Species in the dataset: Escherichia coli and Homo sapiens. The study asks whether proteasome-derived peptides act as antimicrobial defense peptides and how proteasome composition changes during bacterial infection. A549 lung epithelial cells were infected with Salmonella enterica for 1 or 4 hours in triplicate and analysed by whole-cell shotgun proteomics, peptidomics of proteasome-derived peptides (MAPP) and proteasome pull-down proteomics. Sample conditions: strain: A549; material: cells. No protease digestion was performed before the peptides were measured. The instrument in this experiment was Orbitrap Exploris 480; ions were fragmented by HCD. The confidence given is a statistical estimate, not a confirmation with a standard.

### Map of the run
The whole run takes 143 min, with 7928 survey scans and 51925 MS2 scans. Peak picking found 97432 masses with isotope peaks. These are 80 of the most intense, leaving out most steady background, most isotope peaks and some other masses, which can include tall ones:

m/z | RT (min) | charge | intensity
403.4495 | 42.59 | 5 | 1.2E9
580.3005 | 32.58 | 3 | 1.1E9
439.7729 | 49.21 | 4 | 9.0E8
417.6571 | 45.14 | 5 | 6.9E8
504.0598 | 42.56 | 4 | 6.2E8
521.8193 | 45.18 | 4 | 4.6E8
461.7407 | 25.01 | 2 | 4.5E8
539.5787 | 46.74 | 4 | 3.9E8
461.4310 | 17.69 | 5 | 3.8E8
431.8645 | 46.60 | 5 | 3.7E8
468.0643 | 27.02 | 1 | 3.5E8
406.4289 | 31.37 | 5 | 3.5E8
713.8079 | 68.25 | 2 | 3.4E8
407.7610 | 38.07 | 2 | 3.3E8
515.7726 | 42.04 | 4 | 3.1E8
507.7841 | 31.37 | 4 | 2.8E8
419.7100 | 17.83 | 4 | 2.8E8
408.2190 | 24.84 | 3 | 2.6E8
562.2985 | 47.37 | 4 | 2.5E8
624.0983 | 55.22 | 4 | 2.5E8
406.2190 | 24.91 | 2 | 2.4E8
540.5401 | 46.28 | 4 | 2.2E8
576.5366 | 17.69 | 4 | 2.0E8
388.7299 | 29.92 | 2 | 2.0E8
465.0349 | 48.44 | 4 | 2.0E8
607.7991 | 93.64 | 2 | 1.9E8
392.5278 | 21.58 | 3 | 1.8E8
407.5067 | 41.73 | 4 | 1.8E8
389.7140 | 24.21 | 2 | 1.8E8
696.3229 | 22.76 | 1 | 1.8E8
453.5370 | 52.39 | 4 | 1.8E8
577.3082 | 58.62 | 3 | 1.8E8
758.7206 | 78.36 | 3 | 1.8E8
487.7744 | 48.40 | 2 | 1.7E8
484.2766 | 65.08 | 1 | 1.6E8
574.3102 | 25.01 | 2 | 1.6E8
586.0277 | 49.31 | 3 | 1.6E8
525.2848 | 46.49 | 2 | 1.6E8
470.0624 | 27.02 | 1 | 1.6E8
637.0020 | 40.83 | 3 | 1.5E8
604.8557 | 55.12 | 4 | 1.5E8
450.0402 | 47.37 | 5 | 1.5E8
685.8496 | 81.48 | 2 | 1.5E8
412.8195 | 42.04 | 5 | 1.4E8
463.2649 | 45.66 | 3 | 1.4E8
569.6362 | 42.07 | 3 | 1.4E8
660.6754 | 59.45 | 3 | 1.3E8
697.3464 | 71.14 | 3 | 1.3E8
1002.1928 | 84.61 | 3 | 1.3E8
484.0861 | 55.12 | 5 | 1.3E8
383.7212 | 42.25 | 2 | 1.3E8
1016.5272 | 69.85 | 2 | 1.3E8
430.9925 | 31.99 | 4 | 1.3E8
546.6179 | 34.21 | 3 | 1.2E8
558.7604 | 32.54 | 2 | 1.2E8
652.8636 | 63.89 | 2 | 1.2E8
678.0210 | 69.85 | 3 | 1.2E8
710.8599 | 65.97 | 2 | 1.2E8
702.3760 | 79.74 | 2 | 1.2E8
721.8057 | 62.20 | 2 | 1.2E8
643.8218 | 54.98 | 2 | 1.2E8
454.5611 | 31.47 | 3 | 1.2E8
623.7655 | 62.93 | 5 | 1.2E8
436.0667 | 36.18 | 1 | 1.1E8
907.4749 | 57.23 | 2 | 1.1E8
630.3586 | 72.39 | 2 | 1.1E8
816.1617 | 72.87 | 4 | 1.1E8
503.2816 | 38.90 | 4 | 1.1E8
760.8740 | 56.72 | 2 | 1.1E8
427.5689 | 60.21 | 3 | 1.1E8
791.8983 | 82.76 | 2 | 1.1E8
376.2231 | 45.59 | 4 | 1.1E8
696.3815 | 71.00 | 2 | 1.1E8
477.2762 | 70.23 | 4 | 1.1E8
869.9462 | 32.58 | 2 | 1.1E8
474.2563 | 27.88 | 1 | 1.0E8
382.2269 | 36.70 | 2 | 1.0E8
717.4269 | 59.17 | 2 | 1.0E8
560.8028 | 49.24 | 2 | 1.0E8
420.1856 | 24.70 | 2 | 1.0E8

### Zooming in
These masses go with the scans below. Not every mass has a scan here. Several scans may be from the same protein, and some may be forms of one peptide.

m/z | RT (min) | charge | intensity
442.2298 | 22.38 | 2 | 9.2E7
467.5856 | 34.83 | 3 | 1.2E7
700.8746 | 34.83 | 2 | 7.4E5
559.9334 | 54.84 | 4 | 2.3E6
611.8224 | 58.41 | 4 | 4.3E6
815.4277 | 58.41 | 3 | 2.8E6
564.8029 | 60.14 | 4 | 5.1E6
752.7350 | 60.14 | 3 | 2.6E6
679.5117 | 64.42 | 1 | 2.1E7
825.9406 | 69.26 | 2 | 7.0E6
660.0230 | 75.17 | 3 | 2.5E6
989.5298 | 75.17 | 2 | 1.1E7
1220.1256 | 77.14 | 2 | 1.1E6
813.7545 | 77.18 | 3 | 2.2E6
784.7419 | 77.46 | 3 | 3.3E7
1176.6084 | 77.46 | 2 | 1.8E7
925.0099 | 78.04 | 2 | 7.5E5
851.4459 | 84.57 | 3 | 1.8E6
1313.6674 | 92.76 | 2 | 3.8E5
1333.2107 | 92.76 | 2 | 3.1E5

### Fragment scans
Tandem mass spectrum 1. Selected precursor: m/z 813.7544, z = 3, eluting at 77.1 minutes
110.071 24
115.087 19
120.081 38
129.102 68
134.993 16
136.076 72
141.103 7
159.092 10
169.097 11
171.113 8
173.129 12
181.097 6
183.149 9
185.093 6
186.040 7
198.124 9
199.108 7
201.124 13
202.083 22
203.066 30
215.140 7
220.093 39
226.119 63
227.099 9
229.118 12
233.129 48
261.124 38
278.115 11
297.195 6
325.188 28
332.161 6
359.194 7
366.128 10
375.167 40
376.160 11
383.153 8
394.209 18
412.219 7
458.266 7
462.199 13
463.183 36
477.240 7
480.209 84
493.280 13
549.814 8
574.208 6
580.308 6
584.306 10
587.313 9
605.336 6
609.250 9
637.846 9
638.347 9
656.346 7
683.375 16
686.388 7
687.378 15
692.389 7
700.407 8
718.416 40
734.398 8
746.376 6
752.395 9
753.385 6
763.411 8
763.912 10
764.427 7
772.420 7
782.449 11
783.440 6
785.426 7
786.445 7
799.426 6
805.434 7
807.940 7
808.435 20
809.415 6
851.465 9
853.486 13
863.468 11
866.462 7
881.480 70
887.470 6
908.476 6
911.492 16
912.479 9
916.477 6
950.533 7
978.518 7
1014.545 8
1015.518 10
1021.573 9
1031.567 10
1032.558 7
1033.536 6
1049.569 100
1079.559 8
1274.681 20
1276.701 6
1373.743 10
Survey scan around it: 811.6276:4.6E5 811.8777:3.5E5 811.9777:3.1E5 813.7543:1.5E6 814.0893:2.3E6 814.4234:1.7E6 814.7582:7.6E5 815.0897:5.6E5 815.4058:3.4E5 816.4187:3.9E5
Matched peaks:
immonium F: 120.081
immonium Y: 136.076
internal PA-CO: 141.103
internal PA: 169.097
internal AV: 171.113
internal SI-CO: 173.129
internal PQ-CO: 198.124
internal SI: 201.124
y2-H2O: 202.083
y2-NH3: 203.066
y2: 220.093
internal PQ: 226.119
internal VE: 229.118
internal YP-CO: 233.129
internal YP: 261.124
internal YN: 278.115
internal PQV: 325.188
internal YPA: 332.161
internal VSTA: 359.194
y3-NH3: 366.128
internal PYN: 375.167
y3: 383.153
internal PAPQ: 394.209
internal PQVS: 412.219
y4-H2O: 462.199
y4-NH3: 463.183
y4: 480.209
internal PAPQV: 493.280
internal PAPQVS: 580.308
internal PQVSTA: 584.306
b5-H2O: 587.313
b5: 605.336
y5: 609.250
b11^2: 637.846
b11^2+i: 638.347
b12^2: 687.378
b6-H2O: 700.407
b6: 718.416
b14-H2O^2: 772.420
b15-H2O^2: 807.940
b15-NH3^2: 808.435
a7: 853.486
b7-H2O: 863.468
b16^2: 866.462
b7: 881.480
a8: 950.533
b8: 978.518
a9: 1021.573
b9-H2O: 1031.567
b9-NH3: 1032.558
b9: 1049.569
b11: 1274.681
b12: 1373.743
Interpretation: KLEFSIYPAPQVSTAVVEPYNS
Conf.: 0.99
Alternatives: none found
From: Tubulin alpha-1B chain (TUBA1B, P68363) (or a close relative)

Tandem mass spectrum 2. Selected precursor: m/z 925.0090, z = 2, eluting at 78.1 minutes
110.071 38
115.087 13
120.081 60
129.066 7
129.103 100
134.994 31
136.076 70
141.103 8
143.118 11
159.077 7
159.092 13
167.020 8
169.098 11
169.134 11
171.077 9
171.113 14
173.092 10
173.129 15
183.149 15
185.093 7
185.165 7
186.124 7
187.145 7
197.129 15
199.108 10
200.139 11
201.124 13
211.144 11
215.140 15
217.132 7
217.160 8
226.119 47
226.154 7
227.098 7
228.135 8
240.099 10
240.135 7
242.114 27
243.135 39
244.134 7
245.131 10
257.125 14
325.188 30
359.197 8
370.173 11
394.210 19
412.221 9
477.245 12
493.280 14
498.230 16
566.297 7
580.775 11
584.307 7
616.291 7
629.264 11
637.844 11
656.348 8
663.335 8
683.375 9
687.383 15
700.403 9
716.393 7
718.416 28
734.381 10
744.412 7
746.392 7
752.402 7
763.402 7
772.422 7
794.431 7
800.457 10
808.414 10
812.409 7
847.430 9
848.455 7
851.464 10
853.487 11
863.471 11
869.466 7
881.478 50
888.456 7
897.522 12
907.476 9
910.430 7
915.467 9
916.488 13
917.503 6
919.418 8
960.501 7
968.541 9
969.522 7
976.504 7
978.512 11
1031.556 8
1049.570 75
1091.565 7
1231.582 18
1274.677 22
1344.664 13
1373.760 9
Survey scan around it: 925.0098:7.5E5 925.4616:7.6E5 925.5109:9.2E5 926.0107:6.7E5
Relative to scan 1, the neutral mass is about 590.24 Da lighter. The peaks in common include that scan's b6, b7, b9, b11, b11^2, b12 and b12^2.
Matched peaks:
immonium F: 120.081
immonium Y: 136.076
internal PQV: 325.188
internal PAPQ: 394.210
internal PQVS: 412.221
internal PAPQV: 493.280
internal PQVSTA: 584.307
b11^2: 637.844
b12^2: 687.383
b6-H2O: 700.403
b6: 718.416
b14-H2O^2: 772.422
y8: 800.457
b15-NH3^2: 808.414
y9-H2O: 853.487
b7-H2O: 863.471
b7: 881.478
precursor-NH3^2: 916.488
y10: 968.541
b9-H2O: 1031.556
b9: 1049.570
b11: 1274.677
b12: 1373.760
Interpretation: KLEFSIYPAPQVSTAVV
Conf.: 0.90
Alternatives: none found
From: Tubulin alpha-1B chain (TUBA1B, P68363) (or a close relative)

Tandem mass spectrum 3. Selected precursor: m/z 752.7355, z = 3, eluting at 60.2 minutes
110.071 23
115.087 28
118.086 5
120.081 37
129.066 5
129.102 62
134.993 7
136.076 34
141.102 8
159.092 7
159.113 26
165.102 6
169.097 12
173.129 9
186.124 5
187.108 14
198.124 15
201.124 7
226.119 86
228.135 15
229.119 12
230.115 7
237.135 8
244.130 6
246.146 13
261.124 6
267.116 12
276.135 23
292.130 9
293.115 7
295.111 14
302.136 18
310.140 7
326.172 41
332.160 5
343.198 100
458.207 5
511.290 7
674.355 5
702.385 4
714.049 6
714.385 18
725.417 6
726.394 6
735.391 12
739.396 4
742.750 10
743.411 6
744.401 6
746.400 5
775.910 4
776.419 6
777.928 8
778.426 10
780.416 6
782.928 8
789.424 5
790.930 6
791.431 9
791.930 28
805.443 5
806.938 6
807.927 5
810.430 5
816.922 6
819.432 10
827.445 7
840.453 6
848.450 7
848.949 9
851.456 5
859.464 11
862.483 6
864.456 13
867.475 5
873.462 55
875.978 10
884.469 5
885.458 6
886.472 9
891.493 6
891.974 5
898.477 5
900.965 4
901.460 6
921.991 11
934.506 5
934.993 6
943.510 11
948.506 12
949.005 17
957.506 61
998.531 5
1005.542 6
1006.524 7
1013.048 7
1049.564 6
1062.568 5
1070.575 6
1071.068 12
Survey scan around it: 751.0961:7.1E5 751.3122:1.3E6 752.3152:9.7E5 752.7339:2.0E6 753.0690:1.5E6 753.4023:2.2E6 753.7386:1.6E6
Matched peaks:
y1: 118.086
immonium F: 120.081
immonium Y: 136.076
a2: 159.113
b2-H2O: 169.097
internal SI-CO: 173.129
internal GK: 186.124
b2: 187.108
internal PQ-CO: 198.124
internal SI: 201.124
internal PQ: 226.119
y2-H2O: 228.135
y2-NH3: 229.119
y2: 246.146
internal YP: 261.124
b3: 302.136
y3-NH3: 326.172
internal YPA: 332.160
y3: 343.198
y5: 511.290
y6: 674.355
b13^2: 735.391
b14-H2O^2: 782.928
b14^2: 791.930
b15-H2O^2: 864.456
b15^2: 873.462
b16^2: 921.991
b17-H2O^2: 948.506
b17-H2O^2+i: 949.005
b17^2: 957.506
Interpretation: SVDYGKKSKLEFSIYPAPQV
Conf.: 0.90
Alternatives: none found
From: Tubulin alpha-1B chain (TUBA1B, P68363) (or a close relative)

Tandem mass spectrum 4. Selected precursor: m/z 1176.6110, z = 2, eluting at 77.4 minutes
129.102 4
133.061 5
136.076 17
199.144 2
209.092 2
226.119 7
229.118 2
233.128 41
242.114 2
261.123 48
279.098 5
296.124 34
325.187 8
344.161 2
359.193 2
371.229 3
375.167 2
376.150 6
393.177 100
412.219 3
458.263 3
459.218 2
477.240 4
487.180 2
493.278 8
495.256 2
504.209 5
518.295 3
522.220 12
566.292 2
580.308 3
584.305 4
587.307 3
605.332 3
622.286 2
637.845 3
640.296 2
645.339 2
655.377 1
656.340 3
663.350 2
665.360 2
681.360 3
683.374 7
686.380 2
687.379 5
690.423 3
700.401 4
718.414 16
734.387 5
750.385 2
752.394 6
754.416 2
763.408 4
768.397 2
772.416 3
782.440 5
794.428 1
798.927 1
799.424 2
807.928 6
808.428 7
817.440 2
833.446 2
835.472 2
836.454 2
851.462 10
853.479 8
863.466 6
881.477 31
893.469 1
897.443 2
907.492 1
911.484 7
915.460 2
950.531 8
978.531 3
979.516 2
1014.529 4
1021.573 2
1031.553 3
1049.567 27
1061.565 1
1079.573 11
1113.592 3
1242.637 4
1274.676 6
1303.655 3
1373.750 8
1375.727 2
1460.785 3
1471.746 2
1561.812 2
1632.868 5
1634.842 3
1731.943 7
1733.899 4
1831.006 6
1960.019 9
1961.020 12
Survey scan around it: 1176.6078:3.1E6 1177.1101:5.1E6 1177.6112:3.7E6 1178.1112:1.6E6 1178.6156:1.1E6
Compared with scan 1, the neutral mass is about 87.03 Da lighter. The peaks in common include that scan's b6, b7, b8, b9, b11, b11^2, b12 and b12^2. Moved by the same mass: that scan's y2 to 133.061 (y1 here), y3 to 296.124 (y2 here), y4 to 393.177 (y3 here), y5 to 522.220 (y4 here).
Matched peaks:
y1: 133.061
immonium Y: 136.076
internal VV: 199.144
internal PQ: 226.119
internal VE: 229.118
internal YP-CO: 233.128
internal YP: 261.123
y2-NH3: 279.098
y2: 296.124
internal PQV: 325.187
internal VSTA: 359.193
b3: 371.229
y3-H2O: 375.167
y3-NH3: 376.150
y3: 393.177
internal PQVS: 412.219
internal PAPQV: 493.278
y4-H2O: 504.209
b4: 518.295
y4: 522.220
internal PAPQVS: 580.308
internal PQVSTA: 584.305
b5: 605.332
b11^2: 637.845
b12^2: 687.379
a6: 690.423
b6-H2O: 700.401
b6: 718.414
b14-H2O^2: 772.416
b15-H2O^2: 807.928
b15-NH3^2: 808.428
a7: 853.479
b7-H2O: 863.466
b7: 881.477
b17-NH3^2: 907.492
a8: 950.531
b8: 978.531
a9: 1021.573
b9-H2O: 1031.553
b9: 1049.567
b11: 1274.676
y12: 1303.655
b12: 1373.750
b13: 1460.785
y14: 1471.746
b14: 1561.812
b15: 1632.868
b16: 1731.943
b17: 1831.006
Interpretation: KLEFSIYPAPQVSTAVVEPYN
Conf.: 0.99
Alternatives: none found
From: Tubulin alpha-1B chain (TUBA1B, P68363) (or a close relative)

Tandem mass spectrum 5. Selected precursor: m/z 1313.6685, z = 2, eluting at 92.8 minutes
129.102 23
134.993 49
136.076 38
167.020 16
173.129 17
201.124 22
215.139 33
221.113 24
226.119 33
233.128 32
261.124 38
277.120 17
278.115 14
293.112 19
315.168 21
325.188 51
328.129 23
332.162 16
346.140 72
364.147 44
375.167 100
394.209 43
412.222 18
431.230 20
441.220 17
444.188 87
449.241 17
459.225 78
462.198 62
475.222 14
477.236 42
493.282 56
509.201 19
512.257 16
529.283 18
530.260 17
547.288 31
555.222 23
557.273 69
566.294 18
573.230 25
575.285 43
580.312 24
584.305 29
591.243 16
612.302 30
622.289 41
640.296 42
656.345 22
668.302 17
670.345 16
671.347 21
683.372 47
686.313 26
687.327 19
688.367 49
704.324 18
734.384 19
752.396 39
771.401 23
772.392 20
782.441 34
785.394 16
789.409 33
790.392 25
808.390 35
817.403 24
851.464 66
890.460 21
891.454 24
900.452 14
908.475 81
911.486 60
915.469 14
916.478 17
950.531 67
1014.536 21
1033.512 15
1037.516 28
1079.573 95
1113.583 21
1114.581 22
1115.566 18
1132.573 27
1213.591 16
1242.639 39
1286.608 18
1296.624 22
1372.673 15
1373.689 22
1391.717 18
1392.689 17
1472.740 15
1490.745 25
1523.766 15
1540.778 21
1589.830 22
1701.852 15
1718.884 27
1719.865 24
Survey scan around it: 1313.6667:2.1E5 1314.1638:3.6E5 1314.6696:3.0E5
Matched peaks:
immonium Y: 136.076
y2: 221.113
b2: 277.120
internal QVS: 315.168
internal PQV: 325.188
internal YPA: 332.162
b3-H2O: 346.140
b3: 364.147
internal PYN: 375.167
internal PAPQ: 394.209
internal PQVS: 412.222
a4: 449.241
b4-H2O: 459.225
internal PYNS: 462.198
b4: 477.236
internal PAPQV: 493.282
internal PYNSI: 575.285
internal PAPQVS: 580.312
internal PQVSTA: 584.305
a5: 612.302
b5-H2O: 622.289
b5: 640.296
internal PYNSIL: 688.367
b7-H2O: 790.392
b7: 808.390
y8-H2O: 890.460
y8-NH3: 891.454
y8: 908.475
b9: 1033.512
y9: 1037.516
b10: 1132.573
b13-H2O: 1373.689
b14-H2O: 1472.740
b14: 1490.745
b15: 1589.830
b16-NH3: 1701.852
b16: 1718.884
Interpretation: EFSIYPAPQVSTAVVEPYNSILTT
Conf.: 0.90
Alternatives: none found
From: Tubulin alpha-1B chain (TUBA1B, P68363) (or a close relative)

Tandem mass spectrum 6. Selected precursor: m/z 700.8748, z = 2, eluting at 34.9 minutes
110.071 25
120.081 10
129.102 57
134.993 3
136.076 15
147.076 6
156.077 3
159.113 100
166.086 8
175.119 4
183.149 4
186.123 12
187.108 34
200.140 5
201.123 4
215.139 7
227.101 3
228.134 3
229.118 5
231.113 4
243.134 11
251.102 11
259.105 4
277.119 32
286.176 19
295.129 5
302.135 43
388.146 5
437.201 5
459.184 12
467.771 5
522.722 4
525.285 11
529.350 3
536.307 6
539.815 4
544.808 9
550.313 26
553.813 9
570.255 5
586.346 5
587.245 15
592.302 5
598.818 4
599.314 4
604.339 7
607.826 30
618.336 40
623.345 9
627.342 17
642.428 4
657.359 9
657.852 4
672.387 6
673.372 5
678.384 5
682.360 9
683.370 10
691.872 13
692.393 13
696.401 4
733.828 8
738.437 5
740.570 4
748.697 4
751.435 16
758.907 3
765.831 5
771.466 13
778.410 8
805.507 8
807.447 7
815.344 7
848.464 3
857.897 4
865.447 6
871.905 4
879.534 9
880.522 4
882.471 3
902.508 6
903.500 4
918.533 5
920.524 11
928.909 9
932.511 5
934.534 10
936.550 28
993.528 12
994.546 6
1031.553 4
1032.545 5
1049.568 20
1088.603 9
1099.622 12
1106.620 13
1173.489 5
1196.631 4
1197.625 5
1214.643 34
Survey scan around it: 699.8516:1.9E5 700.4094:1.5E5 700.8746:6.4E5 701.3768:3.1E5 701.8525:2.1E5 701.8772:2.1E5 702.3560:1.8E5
Matched peaks:
immonium F: 120.081
immonium Y: 136.076
a2: 159.113
y1: 166.086
internal GK: 186.123
b2: 187.108
internal LE-CO: 215.139
internal LE: 243.134
y2-H2O: 277.119
y2: 295.129
b3: 302.135
y4: 536.307
b10-H2O^2: 544.808
y9^2: 550.313
b10^2: 553.813
y10-H2O^2: 598.818
y10-NH3^2: 599.314
y10^2: 607.826
b11^2: 618.336
y5: 623.345
y11^2: 657.359
precursor-H2O^2: 691.872
y6: 751.435
b7: 778.410
b8: 865.447
y7: 879.534
y8-H2O: 918.533
y8: 936.550
b9: 993.528
b10-H2O: 1088.603
y9: 1099.622
b10: 1106.620
y10-H2O: 1196.631
y10-NH3: 1197.625
y10: 1214.643
Interpretation: SVDYGKKSKLEF
Conf.: 0.99
Alternatives: none found
From: Tubulin alpha-1B chain (TUBA1B, P68363) (or a close relative)

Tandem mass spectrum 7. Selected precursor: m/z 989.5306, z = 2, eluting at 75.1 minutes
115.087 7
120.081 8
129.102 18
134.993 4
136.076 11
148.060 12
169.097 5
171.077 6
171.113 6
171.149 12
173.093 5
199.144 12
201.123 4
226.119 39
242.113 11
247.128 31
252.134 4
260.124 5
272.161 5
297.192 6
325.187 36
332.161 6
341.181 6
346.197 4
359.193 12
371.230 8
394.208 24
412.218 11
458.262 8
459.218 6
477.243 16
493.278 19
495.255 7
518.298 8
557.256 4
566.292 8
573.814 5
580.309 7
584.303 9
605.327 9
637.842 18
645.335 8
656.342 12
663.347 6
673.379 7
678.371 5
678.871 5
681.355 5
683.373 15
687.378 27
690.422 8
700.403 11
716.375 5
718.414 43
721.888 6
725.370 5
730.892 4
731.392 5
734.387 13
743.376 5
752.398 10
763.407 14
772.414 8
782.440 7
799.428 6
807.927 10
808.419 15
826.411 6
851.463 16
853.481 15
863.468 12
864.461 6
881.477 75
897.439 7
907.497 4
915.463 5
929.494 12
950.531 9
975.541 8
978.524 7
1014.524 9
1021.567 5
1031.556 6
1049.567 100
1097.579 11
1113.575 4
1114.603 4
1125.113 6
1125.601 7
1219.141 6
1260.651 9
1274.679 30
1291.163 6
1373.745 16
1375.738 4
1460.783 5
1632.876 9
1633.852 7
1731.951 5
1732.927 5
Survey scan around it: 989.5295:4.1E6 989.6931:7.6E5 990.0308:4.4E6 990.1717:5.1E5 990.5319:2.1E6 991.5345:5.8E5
Relative to scan 2, this peptide measures about 129.04 Da heavier. The peaks in common include that scan's b6, b7, b9, b11, b11^2, b12 and b12^2. Shifted by that mass: scan 2's y8 to 929.494 (y9 here), y10 to 1097.579 (y11 here).
Matched peaks:
immonium F: 120.081
immonium Y: 136.076
y1: 148.060
internal PA: 169.097
internal AV: 171.113
internal VV-CO: 171.149
internal TA: 173.093
internal VV: 199.144
internal SI: 201.123
internal PQ: 226.119
internal STA-H2O: 242.113
y2: 247.128
internal STA: 260.124
internal TAV: 272.161
internal PQV: 325.187
internal YPA: 332.161
y3: 346.197
internal VSTA: 359.193
b3: 371.230
internal PAPQ: 394.208
internal PQVS: 412.218
internal PAPQV: 493.278
b4: 518.298
b10^2: 573.814
internal PAPQVS: 580.309
internal PQVSTA: 584.303
b5: 605.327
b11^2: 637.842
b12-H2O^2: 678.371
b12-H2O^2+i: 678.871
b12^2: 687.378
a6: 690.422
b6-H2O: 700.403
b6: 718.414
b13-H2O^2: 721.888
b13^2: 730.892
b13^2+i: 731.392
b14-H2O^2: 772.414
b15-H2O^2: 807.927
b15-NH3^2: 808.419
a7: 853.481
b7-H2O: 863.468
b7: 881.477
b17-NH3^2: 907.497
y9: 929.494
a8: 950.531
b8: 978.524
a9: 1021.567
b9-H2O: 1031.556
b9: 1049.567
y11: 1097.579
y12: 1260.651
b11: 1274.679
b12: 1373.745
b13: 1460.783
b15: 1632.876
Interpretation: KLEFSIYPAPQVSTAVVE
Conf.: 0.99
Alternatives: none found
From: Tubulin alpha-1B chain (TUBA1B, P68363) (or a close relative)

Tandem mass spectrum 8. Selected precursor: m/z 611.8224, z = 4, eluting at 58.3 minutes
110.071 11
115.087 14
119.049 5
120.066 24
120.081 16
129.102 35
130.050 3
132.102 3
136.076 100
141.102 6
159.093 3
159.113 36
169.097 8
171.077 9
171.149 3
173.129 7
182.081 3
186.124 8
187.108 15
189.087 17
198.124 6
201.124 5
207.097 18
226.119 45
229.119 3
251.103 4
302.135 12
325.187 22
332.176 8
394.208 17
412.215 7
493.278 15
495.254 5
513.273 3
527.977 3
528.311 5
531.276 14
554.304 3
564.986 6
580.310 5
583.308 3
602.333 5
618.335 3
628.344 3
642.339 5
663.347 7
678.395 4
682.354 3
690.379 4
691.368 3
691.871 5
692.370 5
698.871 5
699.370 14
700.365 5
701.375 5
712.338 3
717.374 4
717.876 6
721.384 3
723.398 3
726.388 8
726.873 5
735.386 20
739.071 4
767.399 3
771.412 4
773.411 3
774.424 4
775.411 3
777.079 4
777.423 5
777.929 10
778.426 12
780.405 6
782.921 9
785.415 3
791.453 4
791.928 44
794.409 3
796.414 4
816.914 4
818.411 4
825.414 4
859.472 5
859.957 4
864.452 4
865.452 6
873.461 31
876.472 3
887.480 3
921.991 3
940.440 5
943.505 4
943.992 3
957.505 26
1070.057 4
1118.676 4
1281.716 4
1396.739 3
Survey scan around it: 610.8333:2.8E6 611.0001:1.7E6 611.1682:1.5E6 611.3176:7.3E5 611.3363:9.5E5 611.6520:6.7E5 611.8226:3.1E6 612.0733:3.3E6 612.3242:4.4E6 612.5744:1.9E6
Relative to scan 3, the neutral mass is about 188.08 Da heavier. The peaks in common include that scan's b2, b3, b13^2, b14^2, b15^2, b16^2 and b17^2. Moved by the same mass: that scan's y3 to 531.276 (y5 here), y5 to 699.370 (y7 here).
Matched peaks:
y1: 120.066
immonium F: 120.081
immonium Y: 136.076
a2: 159.113
b2-H2O: 169.097
internal SI-CO: 173.129
internal GK: 186.124
b2: 187.108
y2-H2O: 189.087
internal PQ-CO: 198.124
internal SI: 201.124
y2: 207.097
internal PQ: 226.119
b3: 302.135
internal PQV: 325.187
internal PAPQ: 394.208
internal PAPQV: 493.278
y5-H2O: 513.273
y5: 531.276
internal PAPQVS: 580.310
b11^2: 618.335
b12^2: 691.871
b12^2+i: 692.370
y7: 699.370
b13-H2O^2: 726.388
b13-NH3^2: 726.873
b13^2: 735.386
b14-H2O^2: 782.921
b14^2: 791.928
b15-H2O^2: 864.452
b15^2: 873.461
b16^2: 921.991
b17^2: 957.505
b19^2: 1070.057
Interpretation: SVDYGKKSKLEFSIYPAPQVST
Conf.: 0.99
Alternatives: none found
From: Tubulin alpha-1B chain (TUBA1B, P68363) (or a close relative)

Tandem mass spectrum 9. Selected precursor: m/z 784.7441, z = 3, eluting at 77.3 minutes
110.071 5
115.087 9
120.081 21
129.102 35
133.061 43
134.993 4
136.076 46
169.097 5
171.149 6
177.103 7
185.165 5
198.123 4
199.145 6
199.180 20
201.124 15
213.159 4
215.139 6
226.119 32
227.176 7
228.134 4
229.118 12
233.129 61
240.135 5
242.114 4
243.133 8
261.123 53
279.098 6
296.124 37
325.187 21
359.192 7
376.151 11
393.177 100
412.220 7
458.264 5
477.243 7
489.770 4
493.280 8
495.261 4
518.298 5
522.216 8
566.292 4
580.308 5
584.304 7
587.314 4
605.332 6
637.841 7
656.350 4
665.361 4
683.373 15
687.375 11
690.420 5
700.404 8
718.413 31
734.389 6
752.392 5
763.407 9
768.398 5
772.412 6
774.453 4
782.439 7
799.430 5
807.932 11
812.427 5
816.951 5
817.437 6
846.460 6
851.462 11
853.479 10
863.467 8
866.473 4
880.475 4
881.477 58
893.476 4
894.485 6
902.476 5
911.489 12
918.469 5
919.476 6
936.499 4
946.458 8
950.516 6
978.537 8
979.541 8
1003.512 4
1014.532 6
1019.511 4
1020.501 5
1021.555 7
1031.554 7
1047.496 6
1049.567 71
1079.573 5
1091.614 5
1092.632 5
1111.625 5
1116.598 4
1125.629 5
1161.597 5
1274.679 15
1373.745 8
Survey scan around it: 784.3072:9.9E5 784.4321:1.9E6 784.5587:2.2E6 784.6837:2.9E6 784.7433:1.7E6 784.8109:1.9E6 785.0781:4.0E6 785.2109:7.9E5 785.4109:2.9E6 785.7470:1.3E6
Same neutral mass as scan 4, at another charge and at about the same time. Recurring here: scan 4's b11, b11^2, b12, b12^2, y1, y2, y3 and y4.
Matched peaks:
immonium F: 120.081
y1: 133.061
immonium Y: 136.076
internal PA: 169.097
internal VV-CO: 171.149
internal PQ-CO: 198.123
internal VV: 199.145
internal SI: 201.124
internal LE-CO: 215.139
internal PQ: 226.119
internal QV: 228.134
internal VE: 229.118
internal YP-CO: 233.129
internal LE: 243.133
internal YP: 261.123
y2-NH3: 279.098
y2: 296.124
internal PQV: 325.187
internal VSTA: 359.192
y3-NH3: 376.151
y3: 393.177
internal PQVS: 412.220
b8^2: 489.770
internal PAPQV: 493.280
b4: 518.298
y4: 522.216
internal PAPQVS: 580.308
internal PQVSTA: 584.304
b5-H2O: 587.314
b5: 605.332
b11^2: 637.841
b12^2: 687.375
a6: 690.420
b6-H2O: 700.404
b6: 718.413
b14-H2O^2: 772.412
b15-H2O^2: 807.932
a7: 853.479
b7-H2O: 863.467
b16^2: 866.473
b7: 881.477
b8: 978.537
b8+i: 979.541
b9-H2O: 1031.554
b9: 1049.567
b11: 1274.679
b12: 1373.745
Interpretation: KLEFSIYPAPQVSTAVVEPYN
Conf.: 0.99
Alternatives: none found
From: Tubulin alpha-1B chain (TUBA1B, P68363) (or a close relative)

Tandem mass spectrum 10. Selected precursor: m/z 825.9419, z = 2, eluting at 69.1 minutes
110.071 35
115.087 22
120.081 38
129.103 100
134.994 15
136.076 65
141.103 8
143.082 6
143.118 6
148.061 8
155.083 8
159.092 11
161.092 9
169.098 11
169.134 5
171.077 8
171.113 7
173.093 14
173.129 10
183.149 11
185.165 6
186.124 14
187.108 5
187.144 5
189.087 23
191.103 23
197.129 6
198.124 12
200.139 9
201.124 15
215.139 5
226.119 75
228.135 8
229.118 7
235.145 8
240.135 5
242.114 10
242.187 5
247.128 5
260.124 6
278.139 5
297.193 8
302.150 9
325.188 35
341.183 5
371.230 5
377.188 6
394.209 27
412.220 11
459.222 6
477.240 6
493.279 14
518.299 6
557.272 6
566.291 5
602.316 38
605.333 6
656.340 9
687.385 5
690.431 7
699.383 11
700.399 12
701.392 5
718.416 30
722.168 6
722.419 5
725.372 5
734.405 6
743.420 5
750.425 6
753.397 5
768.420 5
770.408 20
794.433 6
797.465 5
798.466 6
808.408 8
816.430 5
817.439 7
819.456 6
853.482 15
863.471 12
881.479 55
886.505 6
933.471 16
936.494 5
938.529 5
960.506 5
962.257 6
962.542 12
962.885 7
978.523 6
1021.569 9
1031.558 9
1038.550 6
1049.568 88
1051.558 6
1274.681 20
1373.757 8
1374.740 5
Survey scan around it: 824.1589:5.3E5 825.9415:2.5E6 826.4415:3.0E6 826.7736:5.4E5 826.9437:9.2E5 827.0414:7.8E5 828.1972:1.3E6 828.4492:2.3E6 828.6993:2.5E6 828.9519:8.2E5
Compared with scan 2, the neutral mass is about 198.13 Da lighter. The peaks in common include scan 2's b6, b7, b9, b11, b12 and b12^2. Moved by the same mass: that scan's y8 to 602.316 (y6 here), y10 to 770.408 (y8 here).
Matched peaks:
immonium F: 120.081
immonium Y: 136.076
y2-H2O: 173.093
y2: 191.103
b2: 242.187
y3-H2O: 260.124
y3: 278.139
internal PQV: 325.188
b3: 371.230
internal PAPQ: 394.209
internal PQVS: 412.220
internal PAPQV: 493.279
b4: 518.299
y6: 602.316
b5: 605.333
b12^2: 687.385
b6-H2O: 700.399
b6-NH3: 701.392
b6: 718.416
y8: 770.408
a7: 853.482
b7-H2O: 863.471
b7: 881.479
y9: 933.471
b8: 978.523
a9: 1021.569
b9-H2O: 1031.558
b9: 1049.568
b11: 1274.681
b12: 1373.757
Interpretation: KLEFSIYPAPQVSTA
Conf.: 0.99
Alternatives: none found
From: Tubulin alpha-1B chain (TUBA1B, P68363) (or a close relative)

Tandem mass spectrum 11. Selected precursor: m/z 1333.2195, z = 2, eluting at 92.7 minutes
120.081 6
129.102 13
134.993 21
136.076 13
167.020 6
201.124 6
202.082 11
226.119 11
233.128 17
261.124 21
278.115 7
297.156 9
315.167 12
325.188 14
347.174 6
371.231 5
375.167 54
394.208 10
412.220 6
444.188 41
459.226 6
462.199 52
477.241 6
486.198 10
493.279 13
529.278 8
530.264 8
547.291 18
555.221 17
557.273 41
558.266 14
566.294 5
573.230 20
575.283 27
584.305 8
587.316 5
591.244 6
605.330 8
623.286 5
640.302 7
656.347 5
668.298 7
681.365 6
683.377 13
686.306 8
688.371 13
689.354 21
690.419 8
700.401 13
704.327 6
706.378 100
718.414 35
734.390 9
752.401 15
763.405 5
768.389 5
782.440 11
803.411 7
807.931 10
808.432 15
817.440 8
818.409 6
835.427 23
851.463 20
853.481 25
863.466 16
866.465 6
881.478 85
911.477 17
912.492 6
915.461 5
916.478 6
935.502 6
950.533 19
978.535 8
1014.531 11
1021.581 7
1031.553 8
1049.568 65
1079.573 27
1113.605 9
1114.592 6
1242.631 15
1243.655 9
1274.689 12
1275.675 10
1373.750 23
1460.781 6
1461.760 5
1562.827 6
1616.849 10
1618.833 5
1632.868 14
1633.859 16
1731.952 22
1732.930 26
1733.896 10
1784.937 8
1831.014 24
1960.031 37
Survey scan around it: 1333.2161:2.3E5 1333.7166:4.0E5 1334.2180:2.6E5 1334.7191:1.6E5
Compared with scan 1, the neutral mass is about 226.18 Da heavier. The peaks in common include scan 1's b5, b6, b7, b8, b9, b11, b12 and b16^2. Shifted by that mass: scan 1's y4 to 706.378 (y6 here), y5 to 835.427 (y7 here).
Matched peaks:
immonium F: 120.081
immonium Y: 136.076
internal SI: 201.124
internal NS: 202.082
internal PQ: 226.119
internal YP-CO: 233.128
internal YP: 261.124
internal YN: 278.115
internal APQ: 297.156
internal QVS: 315.167
internal PQV: 325.188
b3: 371.231
internal PYN: 375.167
internal PAPQ: 394.208
internal PQVS: 412.220
internal PYNS: 462.199
internal PAPQV: 493.279
internal PYNSI: 575.283
internal PQVSTA: 584.305
b5-H2O: 587.316
b5: 605.330
y6-H2O: 688.371
y6-NH3: 689.354
a6: 690.419
b6-H2O: 700.401
y6: 706.378
b6: 718.414
b15-H2O^2: 807.931
b15-NH3^2: 808.432
y7-NH3: 818.409
y7: 835.427
a7: 853.481
b7-H2O: 863.466
b16^2: 866.465
b7: 881.478
y8-H2O: 916.478
a8: 950.533
b8: 978.535
b9-H2O: 1031.553
b9: 1049.568
b11: 1274.689
b12: 1373.750
b13: 1460.781
y15: 1616.849
b15: 1632.868
b15+i: 1633.859
b16: 1731.952
y17: 1784.937
b17: 1831.014
b18: 1960.031
Interpretation: KLEFSIYPAPQVSTAVVEPYNSIL
Conf.: 0.90
Alternatives: none found
From: Tubulin alpha-1B chain (TUBA1B, P68363) (or a close relative)

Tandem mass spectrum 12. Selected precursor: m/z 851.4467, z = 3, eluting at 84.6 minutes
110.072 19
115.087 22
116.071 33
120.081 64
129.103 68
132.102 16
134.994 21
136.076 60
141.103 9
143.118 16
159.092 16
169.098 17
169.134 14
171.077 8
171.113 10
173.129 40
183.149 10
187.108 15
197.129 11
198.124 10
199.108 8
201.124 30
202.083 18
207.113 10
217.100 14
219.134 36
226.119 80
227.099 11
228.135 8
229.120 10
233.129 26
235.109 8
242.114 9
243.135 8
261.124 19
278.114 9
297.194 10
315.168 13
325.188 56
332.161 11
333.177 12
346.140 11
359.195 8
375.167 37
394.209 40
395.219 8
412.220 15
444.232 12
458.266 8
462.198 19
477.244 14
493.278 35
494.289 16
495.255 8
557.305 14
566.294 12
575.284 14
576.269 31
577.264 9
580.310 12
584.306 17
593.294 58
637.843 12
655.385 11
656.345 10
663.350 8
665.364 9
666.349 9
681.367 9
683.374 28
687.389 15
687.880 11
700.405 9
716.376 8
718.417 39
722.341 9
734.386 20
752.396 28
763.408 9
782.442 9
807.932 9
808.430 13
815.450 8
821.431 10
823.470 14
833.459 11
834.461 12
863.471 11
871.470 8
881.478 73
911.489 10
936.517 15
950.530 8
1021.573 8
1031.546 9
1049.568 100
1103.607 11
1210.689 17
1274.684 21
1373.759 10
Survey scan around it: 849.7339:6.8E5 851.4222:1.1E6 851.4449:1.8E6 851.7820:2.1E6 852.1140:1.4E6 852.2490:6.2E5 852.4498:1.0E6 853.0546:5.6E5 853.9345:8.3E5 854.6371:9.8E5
Relative to scan 1, the neutral mass is about 113.08 Da heavier. Shared peaks include that scan's b6, b7, b9, b11, b11^2 and b12. Moved by the same mass: that scan's y2 to 333.177 (y3 here), y4 to 593.294 (y5 here), y5 to 722.341 (y6 here).
Matched peaks:
immonium F: 120.081
y1: 132.102
immonium Y: 136.076
y2-H2O: 201.124
y2: 219.134
y3-H2O: 315.168
internal PQV: 325.188
internal YPA: 332.161
y3: 333.177
internal VSTA: 359.195
internal PYN: 375.167
internal PAPQ: 394.209
internal PQVS: 412.220
internal PYNS: 462.198
internal PAPQV: 493.278
y5-H2O: 575.284
y5-NH3: 576.269
internal PAPQVS: 580.310
internal PQVSTA: 584.306
y5: 593.294
b11^2: 637.843
b6-H2O: 700.405
b6: 718.417
y6: 722.341
b15-H2O^2: 807.932
b15-NH3^2: 808.430
b7-H2O: 863.471
b7: 881.478
a9: 1021.573
b9: 1049.568
b11: 1274.684
b12: 1373.759
Interpretation: KLEFSIYPAPQVSTAVVEPYNSI
Conf.: 0.90
Alternatives: none found
From: Tubulin alpha-1B chain (TUBA1B, P68363) (or a close relative)

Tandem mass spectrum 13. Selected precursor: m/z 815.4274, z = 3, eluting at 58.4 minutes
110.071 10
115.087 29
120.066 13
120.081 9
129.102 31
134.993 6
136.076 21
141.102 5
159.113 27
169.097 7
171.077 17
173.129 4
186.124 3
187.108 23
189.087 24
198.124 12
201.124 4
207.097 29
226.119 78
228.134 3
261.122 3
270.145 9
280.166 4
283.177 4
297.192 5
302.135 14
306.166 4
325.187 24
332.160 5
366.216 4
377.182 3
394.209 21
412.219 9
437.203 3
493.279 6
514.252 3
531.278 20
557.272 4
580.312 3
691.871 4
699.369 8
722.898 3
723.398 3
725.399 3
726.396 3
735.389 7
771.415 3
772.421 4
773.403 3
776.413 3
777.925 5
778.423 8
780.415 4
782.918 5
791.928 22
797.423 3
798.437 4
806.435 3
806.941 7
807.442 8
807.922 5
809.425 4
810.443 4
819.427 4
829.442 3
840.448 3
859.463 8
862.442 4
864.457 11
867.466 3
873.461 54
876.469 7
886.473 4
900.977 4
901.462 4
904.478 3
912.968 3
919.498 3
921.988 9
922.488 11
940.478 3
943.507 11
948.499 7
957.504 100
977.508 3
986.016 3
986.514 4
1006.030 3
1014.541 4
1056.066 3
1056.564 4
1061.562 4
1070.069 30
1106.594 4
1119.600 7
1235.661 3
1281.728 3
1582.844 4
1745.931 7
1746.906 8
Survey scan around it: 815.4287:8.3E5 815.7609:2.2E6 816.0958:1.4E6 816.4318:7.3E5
Same neutral mass as scan 8, in a different charge state and at about the same time. The peaks in common include scan 8's b15^2, b16^2, b17^2, b19^2, y1, y2, y5 and y7.
Matched peaks:
y1: 120.066
immonium F: 120.081
immonium Y: 136.076
a2: 159.113
b2-H2O: 169.097
internal SI-CO: 173.129
internal GK: 186.124
b2: 187.108
y2-H2O: 189.087
internal PQ-CO: 198.124
internal SI: 201.124
y2: 207.097
internal PQ: 226.119
internal QV: 228.134
internal YP: 261.122
b3: 302.135
y3: 306.166
internal PQV: 325.187
internal YPA: 332.160
internal PAPQ: 394.209
internal PQVS: 412.219
internal PAPQV: 493.279
y5-NH3: 514.252
y5: 531.278
internal PAPQVS: 580.312
b12^2: 691.871
y7: 699.369
b13^2: 735.389
b14-H2O^2: 782.918
b14^2: 791.928
precursor-H2O^3: 809.425
b15-H2O^2: 864.457
b15^2: 873.461
b16^2: 921.988
b16^2+i: 922.488
b17-H2O^2: 948.499
b17^2: 957.504
b18^2: 1006.030
b19^2: 1070.069
b20^2: 1119.600
b11: 1235.661
b14: 1582.844
Interpretation: SVDYGKKSKLEFSIYPAPQVST
Conf.: 0.99
Alternatives: none found
From: Tubulin alpha-1B chain (TUBA1B, P68363) (or a close relative)

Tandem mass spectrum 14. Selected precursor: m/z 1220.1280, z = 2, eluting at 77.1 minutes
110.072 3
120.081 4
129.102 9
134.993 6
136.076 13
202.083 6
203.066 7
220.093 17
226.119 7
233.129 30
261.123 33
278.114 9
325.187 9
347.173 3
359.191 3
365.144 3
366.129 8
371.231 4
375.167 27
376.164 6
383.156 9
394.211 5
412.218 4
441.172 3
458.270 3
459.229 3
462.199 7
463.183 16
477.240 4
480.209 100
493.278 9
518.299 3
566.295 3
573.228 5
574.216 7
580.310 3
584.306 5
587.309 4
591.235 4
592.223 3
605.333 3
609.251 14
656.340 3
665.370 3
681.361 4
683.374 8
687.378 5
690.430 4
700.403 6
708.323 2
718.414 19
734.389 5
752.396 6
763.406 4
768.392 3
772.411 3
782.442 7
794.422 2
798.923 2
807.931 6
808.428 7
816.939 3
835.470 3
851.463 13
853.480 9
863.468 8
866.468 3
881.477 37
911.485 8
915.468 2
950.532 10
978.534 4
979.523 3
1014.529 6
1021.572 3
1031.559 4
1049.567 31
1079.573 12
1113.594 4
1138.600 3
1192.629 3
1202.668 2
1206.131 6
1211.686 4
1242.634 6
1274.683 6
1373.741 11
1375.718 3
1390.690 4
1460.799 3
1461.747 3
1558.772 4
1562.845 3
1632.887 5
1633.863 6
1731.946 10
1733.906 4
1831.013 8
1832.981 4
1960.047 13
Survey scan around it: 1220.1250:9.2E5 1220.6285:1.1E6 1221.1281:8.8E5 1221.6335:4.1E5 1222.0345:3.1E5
The same neutral mass as scan 1, in a different charge state and at about the same time. Recurring here: that scan's b11, b12, b12^2, b16^2, y2, y3, y4 and y5.
Matched peaks:
immonium F: 120.081
immonium Y: 136.076
y2-H2O: 202.083
y2-NH3: 203.066
y2: 220.093
internal PQ: 226.119
internal YP-CO: 233.129
internal YP: 261.123
internal YN: 278.114
internal PQV: 325.187
internal VSTA: 359.191
y3-H2O: 365.144
y3-NH3: 366.129
b3: 371.231
internal PYN: 375.167
y3: 383.156
internal PAPQ: 394.211
internal PQVS: 412.218
y4-H2O: 462.199
y4-NH3: 463.183
y4: 480.209
internal PAPQV: 493.278
b4: 518.299
internal PAPQVS: 580.310
internal PQVSTA: 584.306
y5-H2O: 591.235
y5-NH3: 592.223
b5: 605.333
y5: 609.251
b12^2: 687.378
b6-H2O: 700.403
y6: 708.323
b6: 718.414
b14-H2O^2: 772.411
b15-H2O^2: 807.931
b15-NH3^2: 808.428
b15^2: 816.939
a7: 853.480
b7-H2O: 863.468
b16^2: 866.468
b7: 881.477
a8: 950.532
b8: 978.534
a9: 1021.572
b9-H2O: 1031.559
b9: 1049.567
b11: 1274.683
b12: 1373.741
y13: 1390.690
b13: 1460.799
y14: 1461.747
y15: 1558.772
b15: 1632.887
b16: 1731.946
b17: 1831.013
b18: 1960.047
Interpretation: KLEFSIYPAPQVSTAVVEPYNS
Conf.: 0.99
Alternatives: none found
From: Tubulin alpha-1B chain (TUBA1B, P68363) (or a close relative)

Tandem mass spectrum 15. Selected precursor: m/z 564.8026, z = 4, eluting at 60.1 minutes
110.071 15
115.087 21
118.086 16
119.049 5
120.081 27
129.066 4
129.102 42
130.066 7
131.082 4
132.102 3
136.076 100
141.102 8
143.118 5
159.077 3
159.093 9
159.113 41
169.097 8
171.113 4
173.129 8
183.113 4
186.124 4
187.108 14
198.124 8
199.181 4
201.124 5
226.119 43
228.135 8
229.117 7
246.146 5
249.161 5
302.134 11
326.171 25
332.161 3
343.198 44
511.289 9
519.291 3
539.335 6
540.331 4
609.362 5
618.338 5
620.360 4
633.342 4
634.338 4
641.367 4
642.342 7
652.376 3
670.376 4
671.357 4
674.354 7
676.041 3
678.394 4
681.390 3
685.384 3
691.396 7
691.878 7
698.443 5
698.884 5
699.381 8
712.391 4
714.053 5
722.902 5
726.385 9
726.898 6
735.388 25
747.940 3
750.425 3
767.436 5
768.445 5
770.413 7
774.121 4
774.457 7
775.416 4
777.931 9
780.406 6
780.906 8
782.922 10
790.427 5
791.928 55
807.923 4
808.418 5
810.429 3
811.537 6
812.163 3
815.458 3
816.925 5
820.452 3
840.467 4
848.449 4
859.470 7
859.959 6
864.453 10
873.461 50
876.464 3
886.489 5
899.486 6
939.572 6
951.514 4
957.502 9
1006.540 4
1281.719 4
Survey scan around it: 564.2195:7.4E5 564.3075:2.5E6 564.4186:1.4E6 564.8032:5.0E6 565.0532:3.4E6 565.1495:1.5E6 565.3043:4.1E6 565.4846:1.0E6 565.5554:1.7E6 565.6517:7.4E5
Same neutral mass as scan 3, at another charge and at about the same time. Shared peaks include that scan's b14^2, b15^2, b17^2, y1, y2, y3, y5 and y6.
Matched peaks:
y1: 118.086
immonium F: 120.081
immonium Y: 136.076
a2: 159.113
b2-H2O: 169.097
internal SI-CO: 173.129
internal SI-H2O: 183.113
internal GK: 186.124
b2: 187.108
internal PQ-CO: 198.124
internal SI: 201.124
internal PQ: 226.119
y2-H2O: 228.135
y2-NH3: 229.117
y2: 246.146
b3: 302.134
y3-NH3: 326.171
internal YPA: 332.161
y3: 343.198
y5: 511.289
b11^2: 618.338
y6: 674.354
b12^2: 691.878
b13-H2O^2: 726.385
b13^2: 735.388
y7-NH3: 770.413
b14-H2O^2: 782.922
b14^2: 791.928
y15-NH3^2: 859.470
b15-H2O^2: 864.453
b15^2: 873.461
b17^2: 957.502
Interpretation: SVDYGKKSKLEFSIYPAPQV
Conf.: 0.99
Alternatives: none found
From: Tubulin alpha-1B chain (TUBA1B, P68363) (or a close relative)

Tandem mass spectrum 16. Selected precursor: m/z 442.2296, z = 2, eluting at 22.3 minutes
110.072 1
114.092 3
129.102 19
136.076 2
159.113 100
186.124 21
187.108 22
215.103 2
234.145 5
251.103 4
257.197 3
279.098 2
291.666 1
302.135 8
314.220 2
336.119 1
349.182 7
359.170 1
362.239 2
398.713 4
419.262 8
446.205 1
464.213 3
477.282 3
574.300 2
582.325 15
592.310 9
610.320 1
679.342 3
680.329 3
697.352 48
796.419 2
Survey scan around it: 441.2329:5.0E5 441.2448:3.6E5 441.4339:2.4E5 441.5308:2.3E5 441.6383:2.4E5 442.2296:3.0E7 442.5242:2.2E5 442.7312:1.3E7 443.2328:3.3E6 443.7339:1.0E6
Compared with scan 6, this peptide measures about 517.29 Da lighter. Recurring here: that scan's b2 and b3. Shifted by that mass, divided by the ion's charge: scan 6's y6 to 234.145 (y2 here), y7 to 362.239 (y3 here), y8 to 419.262 (y4 here), y9 to 582.325 (y5 here), y9^2 to 291.666 (y5^2 here).
Matched peaks:
immonium Y: 136.076
a2: 159.113
internal GK: 186.124
b2: 187.108
internal VD: 215.103
y2: 234.145
internal DY-CO: 251.103
internal KK: 257.197
internal DY: 279.098
y5^2: 291.666
b3: 302.135
internal GKK: 314.220
internal DYG: 336.119
y6^2: 349.182
y3: 362.239
y7^2: 398.713
y4: 419.262
internal DYGK: 464.213
internal YGKK: 477.282
y5: 582.325
y6-H2O: 679.342
y6-NH3: 680.329
y6: 697.352
y7: 796.419
Interpretation: SVDYGKKS
Conf.: 0.98
Alternatives: none found
From: Tubulin alpha-1B chain (TUBA1B, P68363) (or a close relative)

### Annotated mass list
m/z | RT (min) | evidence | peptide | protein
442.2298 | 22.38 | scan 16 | SVDYGKKS | TUBA1B (or a close relative)
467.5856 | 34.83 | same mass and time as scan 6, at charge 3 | SVDYGKKSKLEF | TUBA1B (or a close relative)
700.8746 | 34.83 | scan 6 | SVDYGKKSKLEF | TUBA1B (or a close relative)
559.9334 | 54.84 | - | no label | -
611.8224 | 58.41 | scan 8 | SVDYGKKSKLEFSIYPAPQVST | TUBA1B (or a close relative)
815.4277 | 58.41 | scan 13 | SVDYGKKSKLEFSIYPAPQVST | TUBA1B (or a close relative)
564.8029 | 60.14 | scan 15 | SVDYGKKSKLEFSIYPAPQV | TUBA1B (or a close relative)
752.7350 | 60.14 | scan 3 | SVDYGKKSKLEFSIYPAPQV | TUBA1B (or a close relative)
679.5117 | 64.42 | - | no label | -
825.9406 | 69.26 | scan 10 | KLEFSIYPAPQVSTA | TUBA1B (or a close relative)
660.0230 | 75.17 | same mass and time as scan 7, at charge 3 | KLEFSIYPAPQVSTAVVE | TUBA1B (or a close relative)
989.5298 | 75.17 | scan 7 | KLEFSIYPAPQVSTAVVE | TUBA1B (or a close relative)
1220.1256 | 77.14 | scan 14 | KLEFSIYPAPQVSTAVVEPYNS | TUBA1B (or a close relative)
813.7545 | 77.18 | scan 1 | KLEFSIYPAPQVSTAVVEPYNS | TUBA1B (or a close relative)
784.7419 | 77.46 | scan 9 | KLEFSIYPAPQVSTAVVEPYN | TUBA1B (or a close relative)
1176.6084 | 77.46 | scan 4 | KLEFSIYPAPQVSTAVVEPYN | TUBA1B (or a close relative)
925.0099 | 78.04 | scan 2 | KLEFSIYPAPQVSTAVV | TUBA1B (or a close relative)
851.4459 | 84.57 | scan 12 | KLEFSIYPAPQVSTAVVEPYNSI | TUBA1B (or a close relative)
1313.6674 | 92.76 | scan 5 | EFSIYPAPQVSTAVVEPYNSILTT | TUBA1B (or a close relative)
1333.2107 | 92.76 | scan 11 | KLEFSIYPAPQVSTAVVEPYNSIL | TUBA1B (or a close relative)

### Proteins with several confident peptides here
- Scans 1, 2, 3, 4, 5, 6, 7, 8, 9, 10, 11, 12, 13, 14, 15 and 16: 12 peptides of Tubulin alpha-1B chain (TUBA1B, P68363). These scans cover residues 158-191 of its 451 residues. Each could also come from a close relative.